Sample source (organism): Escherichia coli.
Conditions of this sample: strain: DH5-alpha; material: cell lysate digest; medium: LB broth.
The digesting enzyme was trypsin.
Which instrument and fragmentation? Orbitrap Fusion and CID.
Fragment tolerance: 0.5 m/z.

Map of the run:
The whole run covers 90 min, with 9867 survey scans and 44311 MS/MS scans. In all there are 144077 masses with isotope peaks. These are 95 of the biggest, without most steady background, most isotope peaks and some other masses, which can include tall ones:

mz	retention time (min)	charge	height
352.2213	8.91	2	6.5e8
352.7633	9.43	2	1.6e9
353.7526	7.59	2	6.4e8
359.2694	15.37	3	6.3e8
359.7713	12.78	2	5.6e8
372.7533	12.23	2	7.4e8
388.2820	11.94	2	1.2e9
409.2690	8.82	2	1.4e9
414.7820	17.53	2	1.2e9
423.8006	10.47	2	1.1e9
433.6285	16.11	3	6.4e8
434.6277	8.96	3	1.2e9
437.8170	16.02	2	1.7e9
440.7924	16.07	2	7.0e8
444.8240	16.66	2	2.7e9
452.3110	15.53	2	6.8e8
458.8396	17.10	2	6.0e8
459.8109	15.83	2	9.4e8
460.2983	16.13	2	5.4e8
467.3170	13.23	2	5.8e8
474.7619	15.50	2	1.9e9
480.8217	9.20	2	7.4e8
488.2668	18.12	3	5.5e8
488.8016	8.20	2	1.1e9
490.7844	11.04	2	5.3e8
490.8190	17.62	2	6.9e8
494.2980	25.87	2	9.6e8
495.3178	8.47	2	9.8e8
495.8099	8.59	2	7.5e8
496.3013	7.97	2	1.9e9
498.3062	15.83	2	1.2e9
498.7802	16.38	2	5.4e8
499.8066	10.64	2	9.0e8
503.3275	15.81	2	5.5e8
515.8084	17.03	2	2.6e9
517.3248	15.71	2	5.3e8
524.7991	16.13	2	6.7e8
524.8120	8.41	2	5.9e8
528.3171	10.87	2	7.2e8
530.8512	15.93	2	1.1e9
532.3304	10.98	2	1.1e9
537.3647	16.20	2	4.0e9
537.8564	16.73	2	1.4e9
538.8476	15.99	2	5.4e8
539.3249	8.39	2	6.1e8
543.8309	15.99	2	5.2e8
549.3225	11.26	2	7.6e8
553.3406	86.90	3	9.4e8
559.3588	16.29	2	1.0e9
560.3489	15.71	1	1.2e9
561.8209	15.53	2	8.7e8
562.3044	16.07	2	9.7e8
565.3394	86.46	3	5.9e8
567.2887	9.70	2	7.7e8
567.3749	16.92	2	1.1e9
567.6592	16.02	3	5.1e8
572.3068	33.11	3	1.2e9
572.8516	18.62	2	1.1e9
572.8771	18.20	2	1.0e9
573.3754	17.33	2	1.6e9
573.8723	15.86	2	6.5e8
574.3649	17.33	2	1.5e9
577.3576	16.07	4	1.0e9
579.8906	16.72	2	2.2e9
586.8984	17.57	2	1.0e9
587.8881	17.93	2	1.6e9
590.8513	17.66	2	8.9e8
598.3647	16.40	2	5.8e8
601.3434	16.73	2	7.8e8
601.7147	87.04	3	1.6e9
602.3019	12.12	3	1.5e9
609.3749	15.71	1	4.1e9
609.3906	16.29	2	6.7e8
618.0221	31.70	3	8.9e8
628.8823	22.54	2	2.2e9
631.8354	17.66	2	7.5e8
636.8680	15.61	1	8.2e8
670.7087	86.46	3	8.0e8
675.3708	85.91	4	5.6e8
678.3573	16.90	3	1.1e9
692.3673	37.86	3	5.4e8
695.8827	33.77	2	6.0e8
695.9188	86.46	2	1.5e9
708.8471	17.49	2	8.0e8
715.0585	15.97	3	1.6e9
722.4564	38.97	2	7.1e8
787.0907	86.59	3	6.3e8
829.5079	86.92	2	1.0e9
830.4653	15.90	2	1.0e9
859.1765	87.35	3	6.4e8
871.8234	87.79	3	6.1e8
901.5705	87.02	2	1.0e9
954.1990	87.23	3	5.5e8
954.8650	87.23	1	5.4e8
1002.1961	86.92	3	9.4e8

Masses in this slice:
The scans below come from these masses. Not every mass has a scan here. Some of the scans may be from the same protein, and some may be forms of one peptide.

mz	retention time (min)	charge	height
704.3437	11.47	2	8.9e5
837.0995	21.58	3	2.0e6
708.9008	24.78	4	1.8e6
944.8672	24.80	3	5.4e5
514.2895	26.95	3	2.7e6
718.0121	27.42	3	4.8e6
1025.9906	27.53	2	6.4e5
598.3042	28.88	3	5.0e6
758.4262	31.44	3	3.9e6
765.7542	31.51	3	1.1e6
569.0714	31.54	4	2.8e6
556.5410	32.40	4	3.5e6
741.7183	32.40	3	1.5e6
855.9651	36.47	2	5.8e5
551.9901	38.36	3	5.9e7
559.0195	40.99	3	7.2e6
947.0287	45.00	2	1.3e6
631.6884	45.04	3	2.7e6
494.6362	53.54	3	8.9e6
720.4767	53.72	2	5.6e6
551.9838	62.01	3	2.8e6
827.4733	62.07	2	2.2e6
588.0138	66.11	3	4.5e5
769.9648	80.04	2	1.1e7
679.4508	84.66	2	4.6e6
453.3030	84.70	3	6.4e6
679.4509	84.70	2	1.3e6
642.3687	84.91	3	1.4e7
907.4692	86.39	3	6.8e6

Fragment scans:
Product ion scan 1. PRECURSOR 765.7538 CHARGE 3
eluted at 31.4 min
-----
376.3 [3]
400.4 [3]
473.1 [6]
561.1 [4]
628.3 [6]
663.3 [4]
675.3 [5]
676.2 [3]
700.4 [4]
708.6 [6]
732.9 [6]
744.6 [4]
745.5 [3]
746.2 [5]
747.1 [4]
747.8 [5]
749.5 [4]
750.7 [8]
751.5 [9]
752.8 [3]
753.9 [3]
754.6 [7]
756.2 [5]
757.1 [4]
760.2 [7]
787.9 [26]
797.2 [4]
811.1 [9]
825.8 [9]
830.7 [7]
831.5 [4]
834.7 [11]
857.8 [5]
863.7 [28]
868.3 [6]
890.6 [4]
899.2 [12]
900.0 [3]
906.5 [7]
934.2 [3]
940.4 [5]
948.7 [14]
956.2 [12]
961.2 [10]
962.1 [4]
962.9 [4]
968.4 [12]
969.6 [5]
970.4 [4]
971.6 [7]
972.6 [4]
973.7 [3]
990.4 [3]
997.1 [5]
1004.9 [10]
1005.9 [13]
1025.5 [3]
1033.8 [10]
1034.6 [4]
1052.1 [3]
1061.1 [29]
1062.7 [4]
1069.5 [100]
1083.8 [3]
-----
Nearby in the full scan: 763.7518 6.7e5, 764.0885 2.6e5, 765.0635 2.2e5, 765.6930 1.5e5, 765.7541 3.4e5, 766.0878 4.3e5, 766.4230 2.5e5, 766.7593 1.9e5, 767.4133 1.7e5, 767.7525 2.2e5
Interpreted peaks: 376.3 [y1]; 400.4 [b2]; 628.3 [b4]; 675.3 [y4]; 676.2 [y4 iso1]; 811.1 [b13²⁺]; 834.7 [y13²⁺]; 899.2 [y14²⁺]; 940.4 [y6]; 948.7 [y15²⁺]; 971.6 [b7]; 972.6 [b7 iso1]; 1004.9 [y16²⁺]
Possible sequences: {"(+229.16)-GLVEQTNASLLNENANK(+229.16) plus a sodium ion in place of a proton (+21.982 Da), site not determined": "good, 90%"}

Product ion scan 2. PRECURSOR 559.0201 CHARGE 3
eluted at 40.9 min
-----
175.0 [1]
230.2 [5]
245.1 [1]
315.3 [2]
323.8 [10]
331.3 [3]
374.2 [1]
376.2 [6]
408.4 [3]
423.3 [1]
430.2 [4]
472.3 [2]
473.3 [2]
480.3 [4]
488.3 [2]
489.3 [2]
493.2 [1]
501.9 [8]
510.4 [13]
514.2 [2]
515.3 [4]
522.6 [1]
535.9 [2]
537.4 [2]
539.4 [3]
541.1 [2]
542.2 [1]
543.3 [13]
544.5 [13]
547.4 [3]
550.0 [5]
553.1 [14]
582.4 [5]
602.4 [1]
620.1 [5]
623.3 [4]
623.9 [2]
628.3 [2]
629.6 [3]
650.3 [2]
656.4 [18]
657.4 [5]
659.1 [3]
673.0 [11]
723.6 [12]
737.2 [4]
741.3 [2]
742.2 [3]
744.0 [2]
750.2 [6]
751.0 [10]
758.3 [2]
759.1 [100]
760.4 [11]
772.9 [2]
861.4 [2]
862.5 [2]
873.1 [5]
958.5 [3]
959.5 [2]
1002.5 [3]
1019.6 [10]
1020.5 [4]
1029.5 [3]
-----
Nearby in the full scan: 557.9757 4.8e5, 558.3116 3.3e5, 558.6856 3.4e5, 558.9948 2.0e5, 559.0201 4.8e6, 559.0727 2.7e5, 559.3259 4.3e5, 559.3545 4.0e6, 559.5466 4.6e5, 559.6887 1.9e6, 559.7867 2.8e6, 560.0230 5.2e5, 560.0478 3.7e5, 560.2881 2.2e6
Interpreted peaks: 323.8 [y3²⁺]; 331.3 [b1]; 430.2 [b2]; 510.4 [y6²⁺]; 543.3 [b3]; 553.1 [precursor-H2O³⁺]; 623.3 [y8²⁺]; 656.4 [b4]; 657.4 [b4 iso1]; 673.0 [y9²⁺]; 751.0 [b9²⁺]; 1002.5 [y6-NH3]; 1019.6 [y6]; 1020.5 [y6 iso1]; 1029.5 [b7]
Possible sequences: {"(+229.16)-TVLIPFENK(+229.16)R": "firm, 99%"}

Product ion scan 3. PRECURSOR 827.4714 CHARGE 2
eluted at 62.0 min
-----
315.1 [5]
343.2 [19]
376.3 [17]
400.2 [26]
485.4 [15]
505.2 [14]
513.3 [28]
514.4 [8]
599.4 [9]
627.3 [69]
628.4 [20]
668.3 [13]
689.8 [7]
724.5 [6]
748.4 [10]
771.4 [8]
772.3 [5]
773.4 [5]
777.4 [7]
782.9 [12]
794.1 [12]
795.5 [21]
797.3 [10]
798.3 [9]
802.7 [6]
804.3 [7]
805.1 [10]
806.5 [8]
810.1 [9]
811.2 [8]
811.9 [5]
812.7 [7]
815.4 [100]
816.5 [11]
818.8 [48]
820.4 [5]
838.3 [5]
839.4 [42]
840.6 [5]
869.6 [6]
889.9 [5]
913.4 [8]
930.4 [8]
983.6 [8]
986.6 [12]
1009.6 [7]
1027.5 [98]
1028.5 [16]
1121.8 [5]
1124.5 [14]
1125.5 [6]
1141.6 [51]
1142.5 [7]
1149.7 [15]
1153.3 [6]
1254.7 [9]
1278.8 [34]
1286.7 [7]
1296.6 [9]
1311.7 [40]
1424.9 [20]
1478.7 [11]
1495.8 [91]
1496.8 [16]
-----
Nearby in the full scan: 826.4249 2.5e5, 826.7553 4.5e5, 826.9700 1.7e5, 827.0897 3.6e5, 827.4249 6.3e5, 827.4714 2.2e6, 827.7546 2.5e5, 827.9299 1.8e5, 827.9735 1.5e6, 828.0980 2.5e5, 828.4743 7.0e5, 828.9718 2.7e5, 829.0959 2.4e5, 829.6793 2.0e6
Interpreted peaks: 315.1 [a1]; 343.2 [b1]; 376.3 [y1]; 400.2 [b2]; 485.4 [a3]; 505.2 [y2]; 513.3 [b3]; 599.4 [a4]; 627.3 [b4]; 628.4 [b4 iso1]; 668.3 [y3]; 724.5 [b5]; 815.4 [y4]; 816.5 [y4 iso1]; 818.8 [precursor-H2O²⁺]; 839.4 [b6]; 840.6 [b6 iso1]; 913.4 [y5-NH3]; 930.4 [y5]; 986.6 [b7]; 1009.6 [y6-H2O]; 1027.5 [y6]; 1028.5 [y6 iso1]; 1124.5 [y7-NH3]; 1125.5 [y7-NH3 iso1]; 1141.6 [y7]; 1142.5 [y7 iso1]; 1149.7 [b8]; 1254.7 [y8]; 1278.8 [b9]; 1311.7 [y9]
Possible sequences: {"(+229.16)-LGINPDFYEK(+229.16)": "firm, 99%"}

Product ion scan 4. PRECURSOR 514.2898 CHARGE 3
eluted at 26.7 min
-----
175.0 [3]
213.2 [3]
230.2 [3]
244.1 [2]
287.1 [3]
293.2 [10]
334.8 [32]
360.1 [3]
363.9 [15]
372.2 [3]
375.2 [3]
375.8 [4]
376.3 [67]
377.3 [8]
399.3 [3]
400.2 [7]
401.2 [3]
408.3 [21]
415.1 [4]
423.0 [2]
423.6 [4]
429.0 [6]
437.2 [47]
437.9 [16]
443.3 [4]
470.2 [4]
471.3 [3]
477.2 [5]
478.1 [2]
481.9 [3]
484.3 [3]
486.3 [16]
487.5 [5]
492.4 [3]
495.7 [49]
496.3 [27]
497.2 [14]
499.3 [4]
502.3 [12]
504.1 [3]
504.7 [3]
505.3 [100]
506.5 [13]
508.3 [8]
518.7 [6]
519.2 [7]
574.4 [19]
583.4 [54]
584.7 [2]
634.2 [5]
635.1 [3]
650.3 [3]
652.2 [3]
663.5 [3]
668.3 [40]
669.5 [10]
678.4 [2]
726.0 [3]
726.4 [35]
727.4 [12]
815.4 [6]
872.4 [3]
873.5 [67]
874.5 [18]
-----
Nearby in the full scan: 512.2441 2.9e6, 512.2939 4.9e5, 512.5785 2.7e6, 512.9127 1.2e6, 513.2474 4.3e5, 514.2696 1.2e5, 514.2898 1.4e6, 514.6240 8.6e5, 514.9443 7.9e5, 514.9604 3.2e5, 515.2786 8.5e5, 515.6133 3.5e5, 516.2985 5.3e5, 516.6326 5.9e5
Against scan 3, the neutral mass is about 113.08 Da lighter. Recurring here: that scan's y1, y2, y3 and y4. Shifted by that mass: that scan's b2 to 287.1 (b1 here), b3 to 400.2 (b2 here), b6 to 726.4 (b5 here), b7 to 873.5 (b6 here).
Interpreted peaks: 287.1 [b1]; 334.8 [y3²⁺]; 363.9 [b5²⁺]; 372.2 [a2]; 376.3 [y1]; 377.3 [y1 iso1]; 400.2 [b2]; 408.3 [y4²⁺]; 437.2 [b6²⁺]; 486.3 [a3]; 496.3 [b3-H2O]; 505.3 [y2]; 506.5 [y2 iso1]; 508.3 [precursor-H2O³⁺]; 574.4 [b8-H2O²⁺]; 583.4 [b8²⁺]; 668.3 [y3]; 669.5 [y3 iso1]; 726.4 [b5]; 727.4 [b5 iso1]; 815.4 [y4]; 873.5 [b6]; 874.5 [b6 iso1]
Possible sequences: {"(+229.16)-GINPDFYEK(+229.16)": "firm, 99%"}

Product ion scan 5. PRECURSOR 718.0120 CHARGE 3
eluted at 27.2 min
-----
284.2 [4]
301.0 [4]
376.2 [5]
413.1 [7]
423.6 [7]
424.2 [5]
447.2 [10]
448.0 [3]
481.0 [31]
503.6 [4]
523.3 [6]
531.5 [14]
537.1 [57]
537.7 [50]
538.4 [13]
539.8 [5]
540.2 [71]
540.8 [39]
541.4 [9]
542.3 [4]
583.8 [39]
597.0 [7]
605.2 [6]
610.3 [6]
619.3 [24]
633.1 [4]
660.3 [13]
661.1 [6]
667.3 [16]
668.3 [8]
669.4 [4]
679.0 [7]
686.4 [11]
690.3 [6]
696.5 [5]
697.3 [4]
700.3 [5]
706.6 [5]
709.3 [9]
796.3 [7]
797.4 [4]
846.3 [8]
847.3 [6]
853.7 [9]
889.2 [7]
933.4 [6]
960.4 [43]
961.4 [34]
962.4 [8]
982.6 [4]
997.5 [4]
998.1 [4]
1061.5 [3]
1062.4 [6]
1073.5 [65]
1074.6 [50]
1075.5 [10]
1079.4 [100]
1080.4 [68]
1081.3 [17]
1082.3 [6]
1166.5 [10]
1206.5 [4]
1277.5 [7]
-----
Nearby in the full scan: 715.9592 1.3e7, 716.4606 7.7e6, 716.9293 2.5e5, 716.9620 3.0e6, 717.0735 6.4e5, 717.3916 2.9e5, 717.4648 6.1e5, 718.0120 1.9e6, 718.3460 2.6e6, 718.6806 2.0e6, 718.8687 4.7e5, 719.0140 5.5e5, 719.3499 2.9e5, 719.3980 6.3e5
Interpreted peaks: 376.2 [y3]; 447.2 [y4]; 448.0 [y4 iso1]; 531.5 [y10-H2O²⁺ or y10-NH3²⁺]; 540.2 [y10²⁺]; 610.3 [y5]; 660.3 [b4]; 661.1 [b4 iso1]; 667.3 [y6]; 668.3 [y6 iso1]; 679.0 [b10²⁺]; 796.3 [y7]; 797.4 [y7 iso1]; 846.3 [b5]; 853.7 [b13²⁺]; 960.4 [b6]; 1061.5 [y10-H2O]; 1062.4 [y10-NH3]; 1073.5 [b7]; 1074.6 [b7 iso1]; 1079.4 [y10]; 1080.4 [y10 iso1]
Possible sequences: {"(+229.16)-TAEEWNIPDAEGYANSR": "firm, 99%"}

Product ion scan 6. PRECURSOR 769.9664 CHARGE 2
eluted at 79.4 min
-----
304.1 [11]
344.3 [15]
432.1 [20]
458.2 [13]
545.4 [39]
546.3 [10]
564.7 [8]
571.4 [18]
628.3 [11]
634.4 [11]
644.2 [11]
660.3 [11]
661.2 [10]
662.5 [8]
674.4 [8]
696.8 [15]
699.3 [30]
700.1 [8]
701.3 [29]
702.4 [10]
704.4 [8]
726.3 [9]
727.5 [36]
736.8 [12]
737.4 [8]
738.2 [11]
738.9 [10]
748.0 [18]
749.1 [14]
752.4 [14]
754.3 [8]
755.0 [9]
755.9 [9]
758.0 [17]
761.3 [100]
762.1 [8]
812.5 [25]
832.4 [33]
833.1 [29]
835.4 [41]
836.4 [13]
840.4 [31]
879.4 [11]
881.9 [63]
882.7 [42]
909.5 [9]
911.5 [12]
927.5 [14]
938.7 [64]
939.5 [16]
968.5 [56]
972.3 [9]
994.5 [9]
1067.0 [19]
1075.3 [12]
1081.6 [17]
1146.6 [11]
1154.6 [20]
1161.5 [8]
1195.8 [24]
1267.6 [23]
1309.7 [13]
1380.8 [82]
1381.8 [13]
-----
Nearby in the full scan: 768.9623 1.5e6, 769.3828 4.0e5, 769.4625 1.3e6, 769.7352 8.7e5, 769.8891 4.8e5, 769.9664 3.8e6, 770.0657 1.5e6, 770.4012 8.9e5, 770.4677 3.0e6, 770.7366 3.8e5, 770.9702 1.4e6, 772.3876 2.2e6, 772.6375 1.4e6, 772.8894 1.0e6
Interpreted peaks: 344.3 [b1]; 458.2 [b2]; 571.4 [b3]; 628.3 [b4]; 699.3 [y6]; 727.5 [b5]; 761.3 [precursor-H2O²⁺]; 812.5 [y7]; 840.4 [b6]; 909.5 [b7-H2O]; 911.5 [y8]; 927.5 [b7]; 968.5 [y9]; 1081.6 [y10]; 1154.6 [b9]; 1195.8 [y11]; 1267.6 [b10]
Possible sequences: {"(+229.16)-NNLGVISLNLPR": "firm, 99%"}

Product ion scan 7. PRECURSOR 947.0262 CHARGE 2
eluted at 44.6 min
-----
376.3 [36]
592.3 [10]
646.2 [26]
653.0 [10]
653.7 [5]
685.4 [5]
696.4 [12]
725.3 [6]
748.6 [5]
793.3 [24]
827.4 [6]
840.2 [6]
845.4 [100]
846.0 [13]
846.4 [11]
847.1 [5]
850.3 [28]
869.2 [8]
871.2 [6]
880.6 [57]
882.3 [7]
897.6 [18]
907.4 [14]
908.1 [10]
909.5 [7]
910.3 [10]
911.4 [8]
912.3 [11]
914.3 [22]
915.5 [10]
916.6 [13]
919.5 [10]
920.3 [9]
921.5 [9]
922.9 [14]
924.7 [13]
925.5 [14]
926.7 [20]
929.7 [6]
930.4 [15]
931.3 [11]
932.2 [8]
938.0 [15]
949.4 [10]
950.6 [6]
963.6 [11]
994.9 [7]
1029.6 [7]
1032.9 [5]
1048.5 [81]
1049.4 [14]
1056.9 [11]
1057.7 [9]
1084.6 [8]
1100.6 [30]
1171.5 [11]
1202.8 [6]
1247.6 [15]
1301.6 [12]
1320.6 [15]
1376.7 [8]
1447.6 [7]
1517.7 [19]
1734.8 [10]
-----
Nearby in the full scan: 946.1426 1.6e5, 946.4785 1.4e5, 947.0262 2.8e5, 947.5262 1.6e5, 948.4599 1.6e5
Interpreted peaks: 376.3 [y1]; 592.3 [y3]; 646.2 [b4]; 748.6 [y5]; 793.3 [b5]; 827.4 [y6-H2O]; 845.4 [y6]; 850.3 [b6]; 938.0 [precursor-H2O²⁺]; 949.4 [b7]; 1048.5 [b8]; 1049.4 [b8 iso1]; 1100.6 [y9]; 1247.6 [y10]; 1301.6 [b11]; 1376.7 [y11]; 1447.6 [y12]; 1517.7 [b13]
Possible sequences: {"(+229.16)-DTAEFGVVPGVTDK(+229.16)": "firm, 99%"}

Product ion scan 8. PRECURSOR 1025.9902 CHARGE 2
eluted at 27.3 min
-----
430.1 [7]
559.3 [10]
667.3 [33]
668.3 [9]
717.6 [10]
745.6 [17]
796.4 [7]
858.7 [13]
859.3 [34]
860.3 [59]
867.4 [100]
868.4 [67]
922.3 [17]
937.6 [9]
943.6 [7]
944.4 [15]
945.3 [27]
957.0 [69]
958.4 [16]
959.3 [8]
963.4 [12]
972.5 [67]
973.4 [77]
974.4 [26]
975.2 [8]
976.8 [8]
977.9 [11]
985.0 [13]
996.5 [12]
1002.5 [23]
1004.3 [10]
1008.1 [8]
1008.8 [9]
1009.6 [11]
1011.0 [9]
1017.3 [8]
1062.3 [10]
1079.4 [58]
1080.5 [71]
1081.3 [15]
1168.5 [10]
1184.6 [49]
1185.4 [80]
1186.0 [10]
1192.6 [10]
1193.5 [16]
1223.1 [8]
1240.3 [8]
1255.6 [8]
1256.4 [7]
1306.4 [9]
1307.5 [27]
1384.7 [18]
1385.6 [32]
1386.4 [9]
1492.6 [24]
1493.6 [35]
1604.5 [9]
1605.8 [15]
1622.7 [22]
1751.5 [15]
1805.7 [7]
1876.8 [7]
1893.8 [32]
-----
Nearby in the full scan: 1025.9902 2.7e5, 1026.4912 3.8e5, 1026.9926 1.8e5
Compared with scan 5, this peptide measures about 101.05 Da lighter. Recurring here: scan 5's y6, y7 and y10. Moved by the same mass: that scan's b4 to 559.3 (b3 here), b6 to 859.3 (b5 here), b7 to 972.5 (b6 here).
Interpreted peaks: 559.3 [b3]; 667.3 [y6]; 668.3 [y6 iso1]; 796.4 [y7]; 859.3 [b5]; 867.4 [y8]; 868.4 [y8 iso1]; 944.4 [a6]; 972.5 [b6]; 1079.4 [y10]; 1184.6 [b8]; 1192.6 [y11]; 1255.6 [b9]; 1384.7 [b10]; 1492.6 [y13]; 1876.8 [b15]
Possible sequences: {"(+229.16)-AEEWNIPDAEGYANSR": "firm, 99%"}

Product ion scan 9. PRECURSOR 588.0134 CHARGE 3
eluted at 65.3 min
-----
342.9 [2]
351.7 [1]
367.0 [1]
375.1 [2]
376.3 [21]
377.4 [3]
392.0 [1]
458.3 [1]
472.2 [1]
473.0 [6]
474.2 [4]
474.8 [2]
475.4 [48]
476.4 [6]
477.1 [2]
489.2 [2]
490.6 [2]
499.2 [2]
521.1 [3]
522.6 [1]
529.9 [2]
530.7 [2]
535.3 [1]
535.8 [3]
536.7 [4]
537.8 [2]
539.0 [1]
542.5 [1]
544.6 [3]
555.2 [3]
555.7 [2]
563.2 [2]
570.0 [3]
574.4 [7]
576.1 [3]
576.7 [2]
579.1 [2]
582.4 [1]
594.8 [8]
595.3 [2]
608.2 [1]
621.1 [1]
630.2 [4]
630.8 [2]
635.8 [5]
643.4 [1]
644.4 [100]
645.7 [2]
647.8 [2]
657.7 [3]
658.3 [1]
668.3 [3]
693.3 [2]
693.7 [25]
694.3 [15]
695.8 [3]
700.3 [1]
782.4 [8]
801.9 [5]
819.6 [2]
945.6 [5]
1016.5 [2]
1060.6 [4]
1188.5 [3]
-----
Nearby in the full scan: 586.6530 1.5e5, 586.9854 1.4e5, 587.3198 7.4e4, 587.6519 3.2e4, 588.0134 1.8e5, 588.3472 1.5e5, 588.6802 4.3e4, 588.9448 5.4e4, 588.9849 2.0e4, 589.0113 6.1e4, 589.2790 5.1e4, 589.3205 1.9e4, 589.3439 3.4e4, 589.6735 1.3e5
Interpreted peaks: 376.3 [y1]; 377.4 [y1 iso1]; 475.4 [y2]; 476.4 [y2 iso1]; 555.2 [b3]; 574.4 [y3]; 594.8 [b8²⁺]; 644.4 [b9²⁺]; 693.7 [b10²⁺]; 782.4 [b5]; 945.6 [b6]; 1060.6 [b7]; 1188.5 [b8]
Possible sequences: {"(+229.16)-PDILNYDQVVK(+229.16)": "firm, 99%"}

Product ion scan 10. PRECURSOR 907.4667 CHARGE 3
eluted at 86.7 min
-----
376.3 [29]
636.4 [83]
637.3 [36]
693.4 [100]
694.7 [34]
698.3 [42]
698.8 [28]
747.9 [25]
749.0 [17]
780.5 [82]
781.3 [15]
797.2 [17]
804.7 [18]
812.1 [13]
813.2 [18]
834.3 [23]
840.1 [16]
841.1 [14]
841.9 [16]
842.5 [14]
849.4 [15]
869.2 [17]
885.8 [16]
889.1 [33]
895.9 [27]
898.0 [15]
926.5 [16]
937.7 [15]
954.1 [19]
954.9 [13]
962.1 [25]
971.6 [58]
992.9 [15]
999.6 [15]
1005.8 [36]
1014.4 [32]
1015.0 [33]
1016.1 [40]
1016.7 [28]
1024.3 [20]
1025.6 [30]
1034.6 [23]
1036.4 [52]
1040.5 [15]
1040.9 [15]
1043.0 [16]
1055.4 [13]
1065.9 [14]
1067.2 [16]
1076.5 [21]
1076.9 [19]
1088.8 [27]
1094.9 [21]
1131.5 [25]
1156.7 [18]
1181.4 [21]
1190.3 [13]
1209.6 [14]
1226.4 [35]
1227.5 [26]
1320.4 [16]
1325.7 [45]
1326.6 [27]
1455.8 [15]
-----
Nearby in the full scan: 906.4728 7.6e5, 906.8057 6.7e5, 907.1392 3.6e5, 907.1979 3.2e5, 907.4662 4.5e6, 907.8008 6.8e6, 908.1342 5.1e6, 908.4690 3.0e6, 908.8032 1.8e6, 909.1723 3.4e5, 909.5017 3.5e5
Interpreted peaks: 376.3 [y1]; 636.4 [y3]; 637.3 [y3 iso1]; 693.4 [y4]; 698.3 [y10²⁺]; 747.9 [y11²⁺]; 780.5 [y5]; 840.1 [b15-H2O²⁺]; 889.1 [y14-H2O²⁺]; 898.0 [y14²⁺]; 926.5 [b8]; 962.1 [b17-H2O²⁺]; 1005.8 [b18-H2O²⁺]; 1014.4 [b18²⁺]; 1036.4 [b9-H2O]; 1043.0 [b19²⁺]; 1190.3 [y19²⁺]; 1209.6 [b11-NH3]; 1226.4 [b11]; 1227.5 [b11 iso1]; 1325.7 [b12]; 1326.6 [b12 iso1]
Possible sequences: {"NQVDINEIQTAVENQLMSGPYK(+229.16)": "firm, 99%"}

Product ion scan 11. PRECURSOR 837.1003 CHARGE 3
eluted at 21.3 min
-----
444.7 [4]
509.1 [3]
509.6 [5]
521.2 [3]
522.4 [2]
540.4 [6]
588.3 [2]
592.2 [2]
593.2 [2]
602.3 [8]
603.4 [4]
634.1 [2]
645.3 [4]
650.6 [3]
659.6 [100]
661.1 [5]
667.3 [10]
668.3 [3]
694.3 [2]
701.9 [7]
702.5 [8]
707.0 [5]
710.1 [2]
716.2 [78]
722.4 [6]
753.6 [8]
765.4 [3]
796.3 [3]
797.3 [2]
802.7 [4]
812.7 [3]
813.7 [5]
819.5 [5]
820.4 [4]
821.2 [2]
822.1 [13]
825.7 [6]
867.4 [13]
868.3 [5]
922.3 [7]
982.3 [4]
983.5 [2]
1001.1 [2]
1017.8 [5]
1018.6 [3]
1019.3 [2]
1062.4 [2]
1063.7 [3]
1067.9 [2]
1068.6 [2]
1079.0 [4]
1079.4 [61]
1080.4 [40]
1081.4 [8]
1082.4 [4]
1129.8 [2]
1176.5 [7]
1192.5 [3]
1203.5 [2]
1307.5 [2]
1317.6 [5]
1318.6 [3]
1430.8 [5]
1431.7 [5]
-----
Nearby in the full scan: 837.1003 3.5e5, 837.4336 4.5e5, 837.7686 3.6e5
Relative to scan 5, the neutral mass is about 357.26 Da heavier. The peaks in common include that scan's y6, y7, y10 and y10²⁺. Shifted by that mass: that scan's b4 to 1017.8 (b5 here), b5 to 1203.5 (b6 here), b6 to 1317.6 (b7 here), b7 to 1430.8 (b8 here).
Interpreted peaks: 540.4 [y10²⁺]; 659.6 [b7²⁺]; 667.3 [y6]; 668.3 [y6 iso1]; 716.2 [b8²⁺]; 796.3 [y7]; 822.1 [b10²⁺]; 867.4 [y8]; 868.3 [y8 iso1]; 982.3 [y9]; 983.5 [y9 iso1]; 1017.8 [b5]; 1018.6 [b5 iso1]; 1079.4 [y10]; 1080.4 [y10 iso1]; 1192.5 [y11]; 1203.5 [b6]; 1317.6 [b7]; 1318.6 [b7 iso1]; 1430.8 [b8]
Possible sequences: {"(+229.16)-K(+229.16)TAEEWNIPDAEGYANSR": "firm, 99%"}

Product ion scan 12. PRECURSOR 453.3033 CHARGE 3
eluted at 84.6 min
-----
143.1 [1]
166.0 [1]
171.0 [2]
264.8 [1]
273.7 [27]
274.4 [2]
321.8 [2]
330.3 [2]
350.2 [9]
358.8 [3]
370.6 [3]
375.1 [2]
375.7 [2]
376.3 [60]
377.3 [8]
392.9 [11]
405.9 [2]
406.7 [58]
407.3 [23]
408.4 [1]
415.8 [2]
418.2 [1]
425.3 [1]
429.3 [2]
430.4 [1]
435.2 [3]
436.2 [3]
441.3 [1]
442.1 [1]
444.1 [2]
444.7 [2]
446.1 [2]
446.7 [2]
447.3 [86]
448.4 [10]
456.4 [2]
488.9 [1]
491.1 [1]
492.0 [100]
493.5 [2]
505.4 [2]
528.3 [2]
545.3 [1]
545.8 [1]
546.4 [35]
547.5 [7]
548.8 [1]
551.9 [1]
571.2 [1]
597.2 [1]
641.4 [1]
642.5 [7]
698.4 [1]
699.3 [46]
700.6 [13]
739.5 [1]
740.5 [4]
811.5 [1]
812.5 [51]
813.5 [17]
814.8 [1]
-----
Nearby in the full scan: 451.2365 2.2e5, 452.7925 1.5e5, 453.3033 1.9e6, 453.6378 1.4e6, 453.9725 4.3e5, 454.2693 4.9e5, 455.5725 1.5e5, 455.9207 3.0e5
Interpreted peaks: 273.7 [y3²⁺]; 330.3 [y4²⁺]; 350.2 [b5²⁺]; 358.8 [y5²⁺]; 376.3 [y1]; 377.3 [y1 iso1]; 406.7 [b6²⁺]; 429.3 [y2-H2O]; 447.3 [y2]; 448.4 [y2 iso1]; 492.0 [b8²⁺]; 528.3 [y3-H2O]; 546.4 [y3]; 547.5 [y3 iso1]; 699.3 [b5]; 812.5 [b6]; 813.5 [b6 iso1]
Possible sequences: {"(+229.16)-DLLAGIVAK(+229.16)": "firm, 99%"}

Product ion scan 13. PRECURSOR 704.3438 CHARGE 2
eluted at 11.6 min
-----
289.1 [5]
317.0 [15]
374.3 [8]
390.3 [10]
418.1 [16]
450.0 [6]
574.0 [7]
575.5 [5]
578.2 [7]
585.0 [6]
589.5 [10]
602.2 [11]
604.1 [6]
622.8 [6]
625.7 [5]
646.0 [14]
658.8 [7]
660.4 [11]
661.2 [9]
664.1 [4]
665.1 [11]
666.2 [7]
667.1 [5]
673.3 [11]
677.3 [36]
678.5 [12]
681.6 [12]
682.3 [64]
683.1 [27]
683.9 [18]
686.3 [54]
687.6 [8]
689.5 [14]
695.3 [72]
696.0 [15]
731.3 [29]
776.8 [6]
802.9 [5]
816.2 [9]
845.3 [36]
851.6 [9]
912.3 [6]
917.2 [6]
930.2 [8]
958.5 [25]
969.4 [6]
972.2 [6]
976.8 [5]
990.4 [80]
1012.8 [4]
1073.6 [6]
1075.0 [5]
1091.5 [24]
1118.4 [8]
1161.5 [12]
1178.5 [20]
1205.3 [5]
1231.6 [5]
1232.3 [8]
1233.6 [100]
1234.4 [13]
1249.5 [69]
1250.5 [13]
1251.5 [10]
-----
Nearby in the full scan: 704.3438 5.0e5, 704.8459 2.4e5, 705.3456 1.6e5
Interpreted peaks: 289.1 [a1]; 317.0 [b1]; 390.3 [a2]; 418.1 [b2]; 450.0 [y3]; 602.2 [b4]; 677.3 [y5]; 695.3 [precursor-H2O²⁺]; 731.3 [b5]; 845.3 [b6]; 958.5 [b7]; 990.4 [y8]; 1091.5 [y9]; 1118.4 [b8]; 1233.6 [b9]; 1234.4 [b9 iso1]
Possible sequences: {"(+229.16)-STPSENLC(+57.02)DR": "firm, 99%"}

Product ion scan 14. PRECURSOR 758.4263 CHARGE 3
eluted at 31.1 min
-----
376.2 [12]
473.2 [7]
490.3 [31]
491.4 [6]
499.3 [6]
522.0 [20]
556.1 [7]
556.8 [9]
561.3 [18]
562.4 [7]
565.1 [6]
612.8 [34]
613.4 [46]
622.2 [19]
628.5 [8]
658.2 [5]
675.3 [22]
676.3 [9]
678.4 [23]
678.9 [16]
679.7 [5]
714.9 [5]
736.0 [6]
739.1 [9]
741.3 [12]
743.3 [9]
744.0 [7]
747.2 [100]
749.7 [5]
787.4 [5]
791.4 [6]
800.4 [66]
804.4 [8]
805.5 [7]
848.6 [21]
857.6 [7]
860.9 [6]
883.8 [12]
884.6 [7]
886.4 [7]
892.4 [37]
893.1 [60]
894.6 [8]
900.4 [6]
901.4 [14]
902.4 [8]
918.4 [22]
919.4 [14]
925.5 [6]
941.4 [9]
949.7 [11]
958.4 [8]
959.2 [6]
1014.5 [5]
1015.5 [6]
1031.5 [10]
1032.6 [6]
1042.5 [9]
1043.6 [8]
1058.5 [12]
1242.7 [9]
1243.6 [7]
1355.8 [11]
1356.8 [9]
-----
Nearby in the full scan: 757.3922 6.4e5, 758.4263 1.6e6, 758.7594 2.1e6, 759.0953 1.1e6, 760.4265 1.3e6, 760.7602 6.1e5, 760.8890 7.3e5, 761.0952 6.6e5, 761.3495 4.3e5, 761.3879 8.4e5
Compared with scan 1, the neutral mass is about 21.98 Da lighter. The peaks in common include scan 1's y1 and y4. Shifted by that mass, divided by the ion's charge: scan 1's b13²⁺ to 800.4, y6 to 918.4.
Interpreted peaks: 376.2 [y1]; 473.2 [y2-NH3]; 490.3 [y2]; 491.4 [y2 iso1]; 499.3 [b3]; 522.0 [b8²⁺]; 561.3 [y3]; 562.4 [y3 iso1]; 612.8 [b10-H2O²⁺]; 622.2 [b10²⁺]; 658.2 [y4-NH3]; 675.3 [y4]; 676.3 [y4 iso1]; 678.4 [b11²⁺]; 787.4 [y5-NH3]; 800.4 [b13²⁺]; 804.4 [y5]; 857.6 [b6]; 892.4 [b15²⁺]; 900.4 [y6-H2O]; 901.4 [y6-NH3]; 902.4 [y6-NH3 iso1]; 918.4 [y6]; 919.4 [y6 iso1]; 949.7 [b16²⁺]; 1031.5 [y7]; 1032.6 [y7 iso1]; 1042.5 [b8]; 1043.6 [b8 iso1]; 1242.7 [b10]; 1243.6 [b10 iso1]; 1355.8 [b11]; 1356.8 [b11 iso1]
Possible sequences: {"(+229.16)-GLVEQTNASLLNENANK(+229.16)": "firm, 99%"}

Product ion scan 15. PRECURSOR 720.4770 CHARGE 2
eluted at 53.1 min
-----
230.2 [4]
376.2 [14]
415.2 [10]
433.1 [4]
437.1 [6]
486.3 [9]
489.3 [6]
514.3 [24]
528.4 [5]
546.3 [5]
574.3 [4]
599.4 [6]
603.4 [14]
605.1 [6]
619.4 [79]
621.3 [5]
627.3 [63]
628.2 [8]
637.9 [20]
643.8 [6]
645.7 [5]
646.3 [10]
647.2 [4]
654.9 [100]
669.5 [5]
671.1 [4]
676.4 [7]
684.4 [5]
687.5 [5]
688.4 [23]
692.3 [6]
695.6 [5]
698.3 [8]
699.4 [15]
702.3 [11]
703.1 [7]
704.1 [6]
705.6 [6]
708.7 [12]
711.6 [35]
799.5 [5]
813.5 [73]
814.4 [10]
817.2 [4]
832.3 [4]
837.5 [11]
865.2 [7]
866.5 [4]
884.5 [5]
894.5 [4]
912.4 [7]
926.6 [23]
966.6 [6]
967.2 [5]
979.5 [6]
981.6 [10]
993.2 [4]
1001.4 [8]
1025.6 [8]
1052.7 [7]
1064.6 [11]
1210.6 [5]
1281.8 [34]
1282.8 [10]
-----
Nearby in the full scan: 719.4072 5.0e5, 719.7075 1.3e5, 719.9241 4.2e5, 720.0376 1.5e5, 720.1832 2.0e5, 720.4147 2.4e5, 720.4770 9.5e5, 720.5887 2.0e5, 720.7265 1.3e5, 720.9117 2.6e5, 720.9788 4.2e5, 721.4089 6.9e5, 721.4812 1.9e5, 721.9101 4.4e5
Interpreted peaks: 376.2 [y1]; 415.2 [b2]; 486.3 [a3]; 489.3 [y2]; 514.3 [b3]; 528.4 [y3-H2O]; 546.3 [y3]; 599.4 [a4]; 603.4 [y4]; 627.3 [b4]; 628.2 [b4 iso1]; 699.4 [y5-NH3]; 711.6 [precursor-H2O²⁺]; 813.5 [y6]; 814.4 [y6 iso1]; 837.5 [b6]; 894.5 [b7]; 926.6 [y7]; 1025.6 [y8]; 1064.6 [b9]
Possible sequences: {"(+229.16)-GQVLPIGGLK(+229.16)": "firm, 99%"}

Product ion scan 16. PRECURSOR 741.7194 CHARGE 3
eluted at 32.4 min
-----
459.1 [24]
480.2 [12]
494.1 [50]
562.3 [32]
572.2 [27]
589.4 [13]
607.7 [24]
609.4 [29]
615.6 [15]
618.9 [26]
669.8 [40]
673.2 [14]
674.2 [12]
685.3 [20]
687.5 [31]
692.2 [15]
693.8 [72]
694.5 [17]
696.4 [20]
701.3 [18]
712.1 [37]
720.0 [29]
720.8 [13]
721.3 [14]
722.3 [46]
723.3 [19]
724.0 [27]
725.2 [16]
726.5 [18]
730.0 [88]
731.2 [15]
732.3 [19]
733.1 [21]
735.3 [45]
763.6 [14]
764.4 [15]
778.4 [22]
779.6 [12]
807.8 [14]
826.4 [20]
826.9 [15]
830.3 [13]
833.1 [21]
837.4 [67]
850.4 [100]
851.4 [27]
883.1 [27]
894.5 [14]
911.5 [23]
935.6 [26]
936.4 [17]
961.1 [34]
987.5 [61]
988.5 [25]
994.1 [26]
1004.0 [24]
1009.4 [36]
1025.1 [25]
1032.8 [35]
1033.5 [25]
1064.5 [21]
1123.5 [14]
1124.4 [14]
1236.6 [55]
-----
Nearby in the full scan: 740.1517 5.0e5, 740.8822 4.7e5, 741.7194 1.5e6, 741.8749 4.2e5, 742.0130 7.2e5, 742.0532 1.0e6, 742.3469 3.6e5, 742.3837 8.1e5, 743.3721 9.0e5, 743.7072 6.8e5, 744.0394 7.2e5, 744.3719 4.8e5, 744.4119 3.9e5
Interpreted peaks: 459.1 [y4]; 480.2 [b2]; 494.1 [y8²⁺]; 562.3 [b8²⁺]; 572.2 [y5]; 607.7 [y10²⁺]; 609.4 [b3]; 618.9 [b9²⁺]; 687.5 [b10²⁺]; 693.8 [y12²⁺]; 722.3 [b4]; 723.3 [b4 iso1]; 735.3 [y6]; 807.8 [y14²⁺]; 826.4 [b12²⁺]; 837.4 [b5]; 850.4 [y7]; 851.4 [y7 iso1]; 883.1 [b13²⁺]; 894.5 [b6]; 911.5 [b14²⁺]; 961.1 [b15²⁺]; 987.5 [y8]; 988.5 [y8 iso1]; 1009.4 [b7]; 1025.1 [b16²⁺]; 1123.5 [b8]; 1236.6 [b9]
Possible sequences: {"(+229.16)-HIEIN(+0.98)GDNLHDYLGVQR": "firm, 98%"}

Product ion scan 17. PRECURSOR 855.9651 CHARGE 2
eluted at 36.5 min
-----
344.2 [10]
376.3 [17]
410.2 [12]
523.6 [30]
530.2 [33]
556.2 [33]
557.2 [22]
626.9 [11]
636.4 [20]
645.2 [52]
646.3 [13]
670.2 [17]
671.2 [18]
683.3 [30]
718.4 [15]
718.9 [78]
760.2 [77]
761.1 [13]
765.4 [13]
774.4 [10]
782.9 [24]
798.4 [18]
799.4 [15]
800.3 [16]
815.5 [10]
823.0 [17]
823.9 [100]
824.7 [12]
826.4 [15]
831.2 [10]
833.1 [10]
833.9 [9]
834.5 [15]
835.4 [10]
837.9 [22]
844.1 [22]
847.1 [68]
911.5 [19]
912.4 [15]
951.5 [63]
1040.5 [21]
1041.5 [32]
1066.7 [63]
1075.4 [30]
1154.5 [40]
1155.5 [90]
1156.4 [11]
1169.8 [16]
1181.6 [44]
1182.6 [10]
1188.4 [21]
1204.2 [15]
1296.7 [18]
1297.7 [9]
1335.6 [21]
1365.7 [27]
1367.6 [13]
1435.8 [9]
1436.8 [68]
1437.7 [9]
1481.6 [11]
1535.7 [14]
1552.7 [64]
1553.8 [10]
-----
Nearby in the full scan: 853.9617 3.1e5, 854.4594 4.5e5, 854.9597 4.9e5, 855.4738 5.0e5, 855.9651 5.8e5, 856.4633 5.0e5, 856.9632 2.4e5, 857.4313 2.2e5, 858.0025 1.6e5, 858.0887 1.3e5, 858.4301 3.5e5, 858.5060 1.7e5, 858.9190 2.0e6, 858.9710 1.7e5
Interpreted peaks: 344.2 [b1]; 376.3 [y1]; 530.2 [b3]; 636.4 [y3]; 645.2 [b4]; 646.3 [b4 iso1]; 760.2 [b5]; 761.1 [b5 iso1]; 765.4 [y4]; 834.5 [y5-H2O]; 835.4 [y5-H2O iso1]; 847.1 [precursor-H2O²⁺]; 951.5 [y6]; 1066.7 [y7]; 1075.4 [b8]; 1181.6 [y8]; 1182.6 [y8 iso1]; 1188.4 [b9]; 1296.7 [y9]; 1297.7 [y9 iso1]; 1335.6 [b10]; 1367.6 [y10]
Possible sequences: {"(+229.16)-NADDDVSEIFK(+229.16)": "good, 90%"}

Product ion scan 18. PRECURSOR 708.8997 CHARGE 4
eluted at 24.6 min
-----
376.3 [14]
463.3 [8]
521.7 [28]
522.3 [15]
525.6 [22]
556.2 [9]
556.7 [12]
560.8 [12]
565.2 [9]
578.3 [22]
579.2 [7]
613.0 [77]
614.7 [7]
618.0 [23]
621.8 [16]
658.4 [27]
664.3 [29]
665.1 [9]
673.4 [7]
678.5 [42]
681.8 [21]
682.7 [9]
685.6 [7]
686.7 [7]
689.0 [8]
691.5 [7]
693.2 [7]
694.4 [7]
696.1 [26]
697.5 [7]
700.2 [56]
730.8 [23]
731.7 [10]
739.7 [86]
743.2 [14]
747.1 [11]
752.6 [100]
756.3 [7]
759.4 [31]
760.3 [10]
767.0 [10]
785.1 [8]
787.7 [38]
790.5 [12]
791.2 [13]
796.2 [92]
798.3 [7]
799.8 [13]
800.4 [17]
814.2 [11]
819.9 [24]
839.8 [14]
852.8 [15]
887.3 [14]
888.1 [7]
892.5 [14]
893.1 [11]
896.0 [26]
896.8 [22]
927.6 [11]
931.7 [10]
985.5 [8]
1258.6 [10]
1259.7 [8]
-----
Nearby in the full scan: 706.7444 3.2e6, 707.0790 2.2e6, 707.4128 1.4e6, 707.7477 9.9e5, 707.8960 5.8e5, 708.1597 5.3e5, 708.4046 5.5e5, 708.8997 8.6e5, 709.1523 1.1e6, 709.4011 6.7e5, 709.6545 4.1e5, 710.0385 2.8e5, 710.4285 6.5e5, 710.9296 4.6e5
Compared with scan 14, this peptide measures about 559.31 Da heavier. Shared peaks include scan 14's b10²⁺, b11²⁺, b13²⁺, b15²⁺ and y1.
Interpreted peaks: 376.3 [y1]; 463.3 [y2]; 560.8 [y6²⁺]; 578.3 [y3]; 579.2 [y3 iso1]; 613.0 [b10-H2O²⁺]; 618.0 [y7²⁺]; 621.8 [b10²⁺]; 678.5 [b11²⁺]; 693.2 [y15³⁺]; 739.7 [y9²⁺]; 756.3 [b5]; 791.2 [b13-H2O²⁺]; 796.2 [y10²⁺]; 800.4 [b13²⁺]; 852.8 [y11²⁺]; 892.5 [b15²⁺]; 896.0 [y12²⁺]; 931.7 [y13²⁺]
Possible sequences: {"(+229.16)-GLVEQTNASLLNENANK(+229.16)DSK(+229.16)": "firm, 99%"}

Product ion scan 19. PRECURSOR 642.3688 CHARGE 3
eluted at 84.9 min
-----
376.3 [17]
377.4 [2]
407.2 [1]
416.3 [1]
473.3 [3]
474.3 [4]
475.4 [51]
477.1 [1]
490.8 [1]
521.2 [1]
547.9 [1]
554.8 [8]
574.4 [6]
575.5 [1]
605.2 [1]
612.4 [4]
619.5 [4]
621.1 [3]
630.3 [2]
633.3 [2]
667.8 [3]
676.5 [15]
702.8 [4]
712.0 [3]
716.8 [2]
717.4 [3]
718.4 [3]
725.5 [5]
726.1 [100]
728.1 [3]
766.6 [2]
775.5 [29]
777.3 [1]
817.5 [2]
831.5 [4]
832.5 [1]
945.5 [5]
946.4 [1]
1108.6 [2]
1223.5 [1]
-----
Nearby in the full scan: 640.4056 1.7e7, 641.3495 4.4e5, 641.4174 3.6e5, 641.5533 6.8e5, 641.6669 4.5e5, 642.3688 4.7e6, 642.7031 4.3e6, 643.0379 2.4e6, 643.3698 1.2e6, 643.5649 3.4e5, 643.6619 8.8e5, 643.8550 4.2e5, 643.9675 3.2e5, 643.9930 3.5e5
Relative to scan 9, the neutral mass is about 163.07 Da heavier. Recurring here: that scan's y1, y2 and y3. Moved by the same mass, divided by the ion's charge: scan 9's b5 to 945.5 (b6 here), b6 to 1108.6 (b7 here), b8²⁺ to 676.5 (b9²⁺ here), b9²⁺ to 726.1 (b10²⁺ here), b10²⁺ to 775.5 (b11²⁺ here).
Interpreted peaks: 376.3 [y1]; 377.4 [y1 iso1]; 475.4 [y2]; 554.8 [b7²⁺]; 574.4 [y3]; 575.5 [y3 iso1]; 612.4 [b8²⁺]; 676.5 [b9²⁺]; 726.1 [b10²⁺]; 775.5 [b11²⁺]; 817.5 [y5]; 831.5 [b5]; 832.5 [b5 iso1]; 945.5 [b6]; 946.4 [b6 iso1]; 1108.6 [b7]
Possible sequences: {"(+229.16)-YPDILNYDQVVK(+229.16)": "firm, 99%"}

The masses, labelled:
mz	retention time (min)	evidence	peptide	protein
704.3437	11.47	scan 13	(+229.16)-STPSENLC(+57.02)DR	nrdD
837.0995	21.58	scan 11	(+229.16)-K(+229.16)TAEEWNIPDAEGYANSR	nrdD
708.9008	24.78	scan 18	(+229.16)-GLVEQTNASLLNENANK(+229.16)DSK(+229.16)	nrdD
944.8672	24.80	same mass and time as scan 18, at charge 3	(+229.16)-GLVEQTNASLLNENANK(+229.16)DSK(+229.16)	nrdD
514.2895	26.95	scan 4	(+229.16)-GINPDFYEK(+229.16)	lon
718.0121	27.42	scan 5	(+229.16)-TAEEWNIPDAEGYANSR	nrdD
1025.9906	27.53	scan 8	(+229.16)-AEEWNIPDAEGYANSR	nrdD
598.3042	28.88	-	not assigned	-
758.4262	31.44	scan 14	(+229.16)-GLVEQTNASLLNENANK(+229.16)	nrdD
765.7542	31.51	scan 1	(+229.16)-GLVEQTNASLLNENANK(+229.16) with a sodium ion in place of a proton (+21.982 Da) (unlocalised)	nrdD
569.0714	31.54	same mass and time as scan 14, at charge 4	(+229.16)-GLVEQTNASLLNENANK(+229.16)	nrdD
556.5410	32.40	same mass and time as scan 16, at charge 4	(+229.16)-HIEIN(+0.98)GDNLHDYLGVQR	lon
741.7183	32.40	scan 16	(+229.16)-HIEIN(+0.98)GDNLHDYLGVQR	lon
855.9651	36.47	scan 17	(+229.16)-NADDDVSEIFK(+229.16)	nrdD
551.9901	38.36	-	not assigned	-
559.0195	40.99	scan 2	(+229.16)-TVLIPFENK(+229.16)R	lon
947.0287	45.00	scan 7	(+229.16)-DTAEFGVVPGVTDK(+229.16)	nrdD
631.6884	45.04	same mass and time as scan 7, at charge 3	(+229.16)-DTAEFGVVPGVTDK(+229.16)	nrdD
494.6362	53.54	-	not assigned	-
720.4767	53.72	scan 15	(+229.16)-GQVLPIGGLK(+229.16)	lon
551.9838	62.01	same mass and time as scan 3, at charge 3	(+229.16)-LGINPDFYEK(+229.16)	lon
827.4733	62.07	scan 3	(+229.16)-LGINPDFYEK(+229.16)	lon
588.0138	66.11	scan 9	(+229.16)-PDILNYDQVVK(+229.16)	nrdD
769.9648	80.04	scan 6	(+229.16)-NNLGVISLNLPR	nrdD
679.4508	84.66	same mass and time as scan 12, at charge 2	(+229.16)-DLLAGIVAK(+229.16)	nrdD
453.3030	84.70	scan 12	(+229.16)-DLLAGIVAK(+229.16)	nrdD
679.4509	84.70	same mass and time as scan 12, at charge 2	(+229.16)-DLLAGIVAK(+229.16)	nrdD
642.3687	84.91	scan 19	(+229.16)-YPDILNYDQVVK(+229.16)	nrdD
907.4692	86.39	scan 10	NQVDINEIQTAVENQLMSGPYK(+229.16)	nrdD

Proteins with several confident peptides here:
- Scans 1, 5, 6, 7, 8, 9, 10, 11, 12, 13, 14, 17, 18 and 19: 13 peptides of Anaerobic ribonucleoside-triphosphate reductase (nrdD, P28903). These scans cover residues 54-75, 104-123, 130-138, 245-262, 362-373, 404-415, 471-481, 543-552 and 557-570 of its 712 residues.
- Scans 2, 3, 4, 15 and 16: 5 peptides of Lon protease (lon, P0A9M0). These scans cover residues 567-583, 652-661, 711-720 and 733-742 of its 784 residues.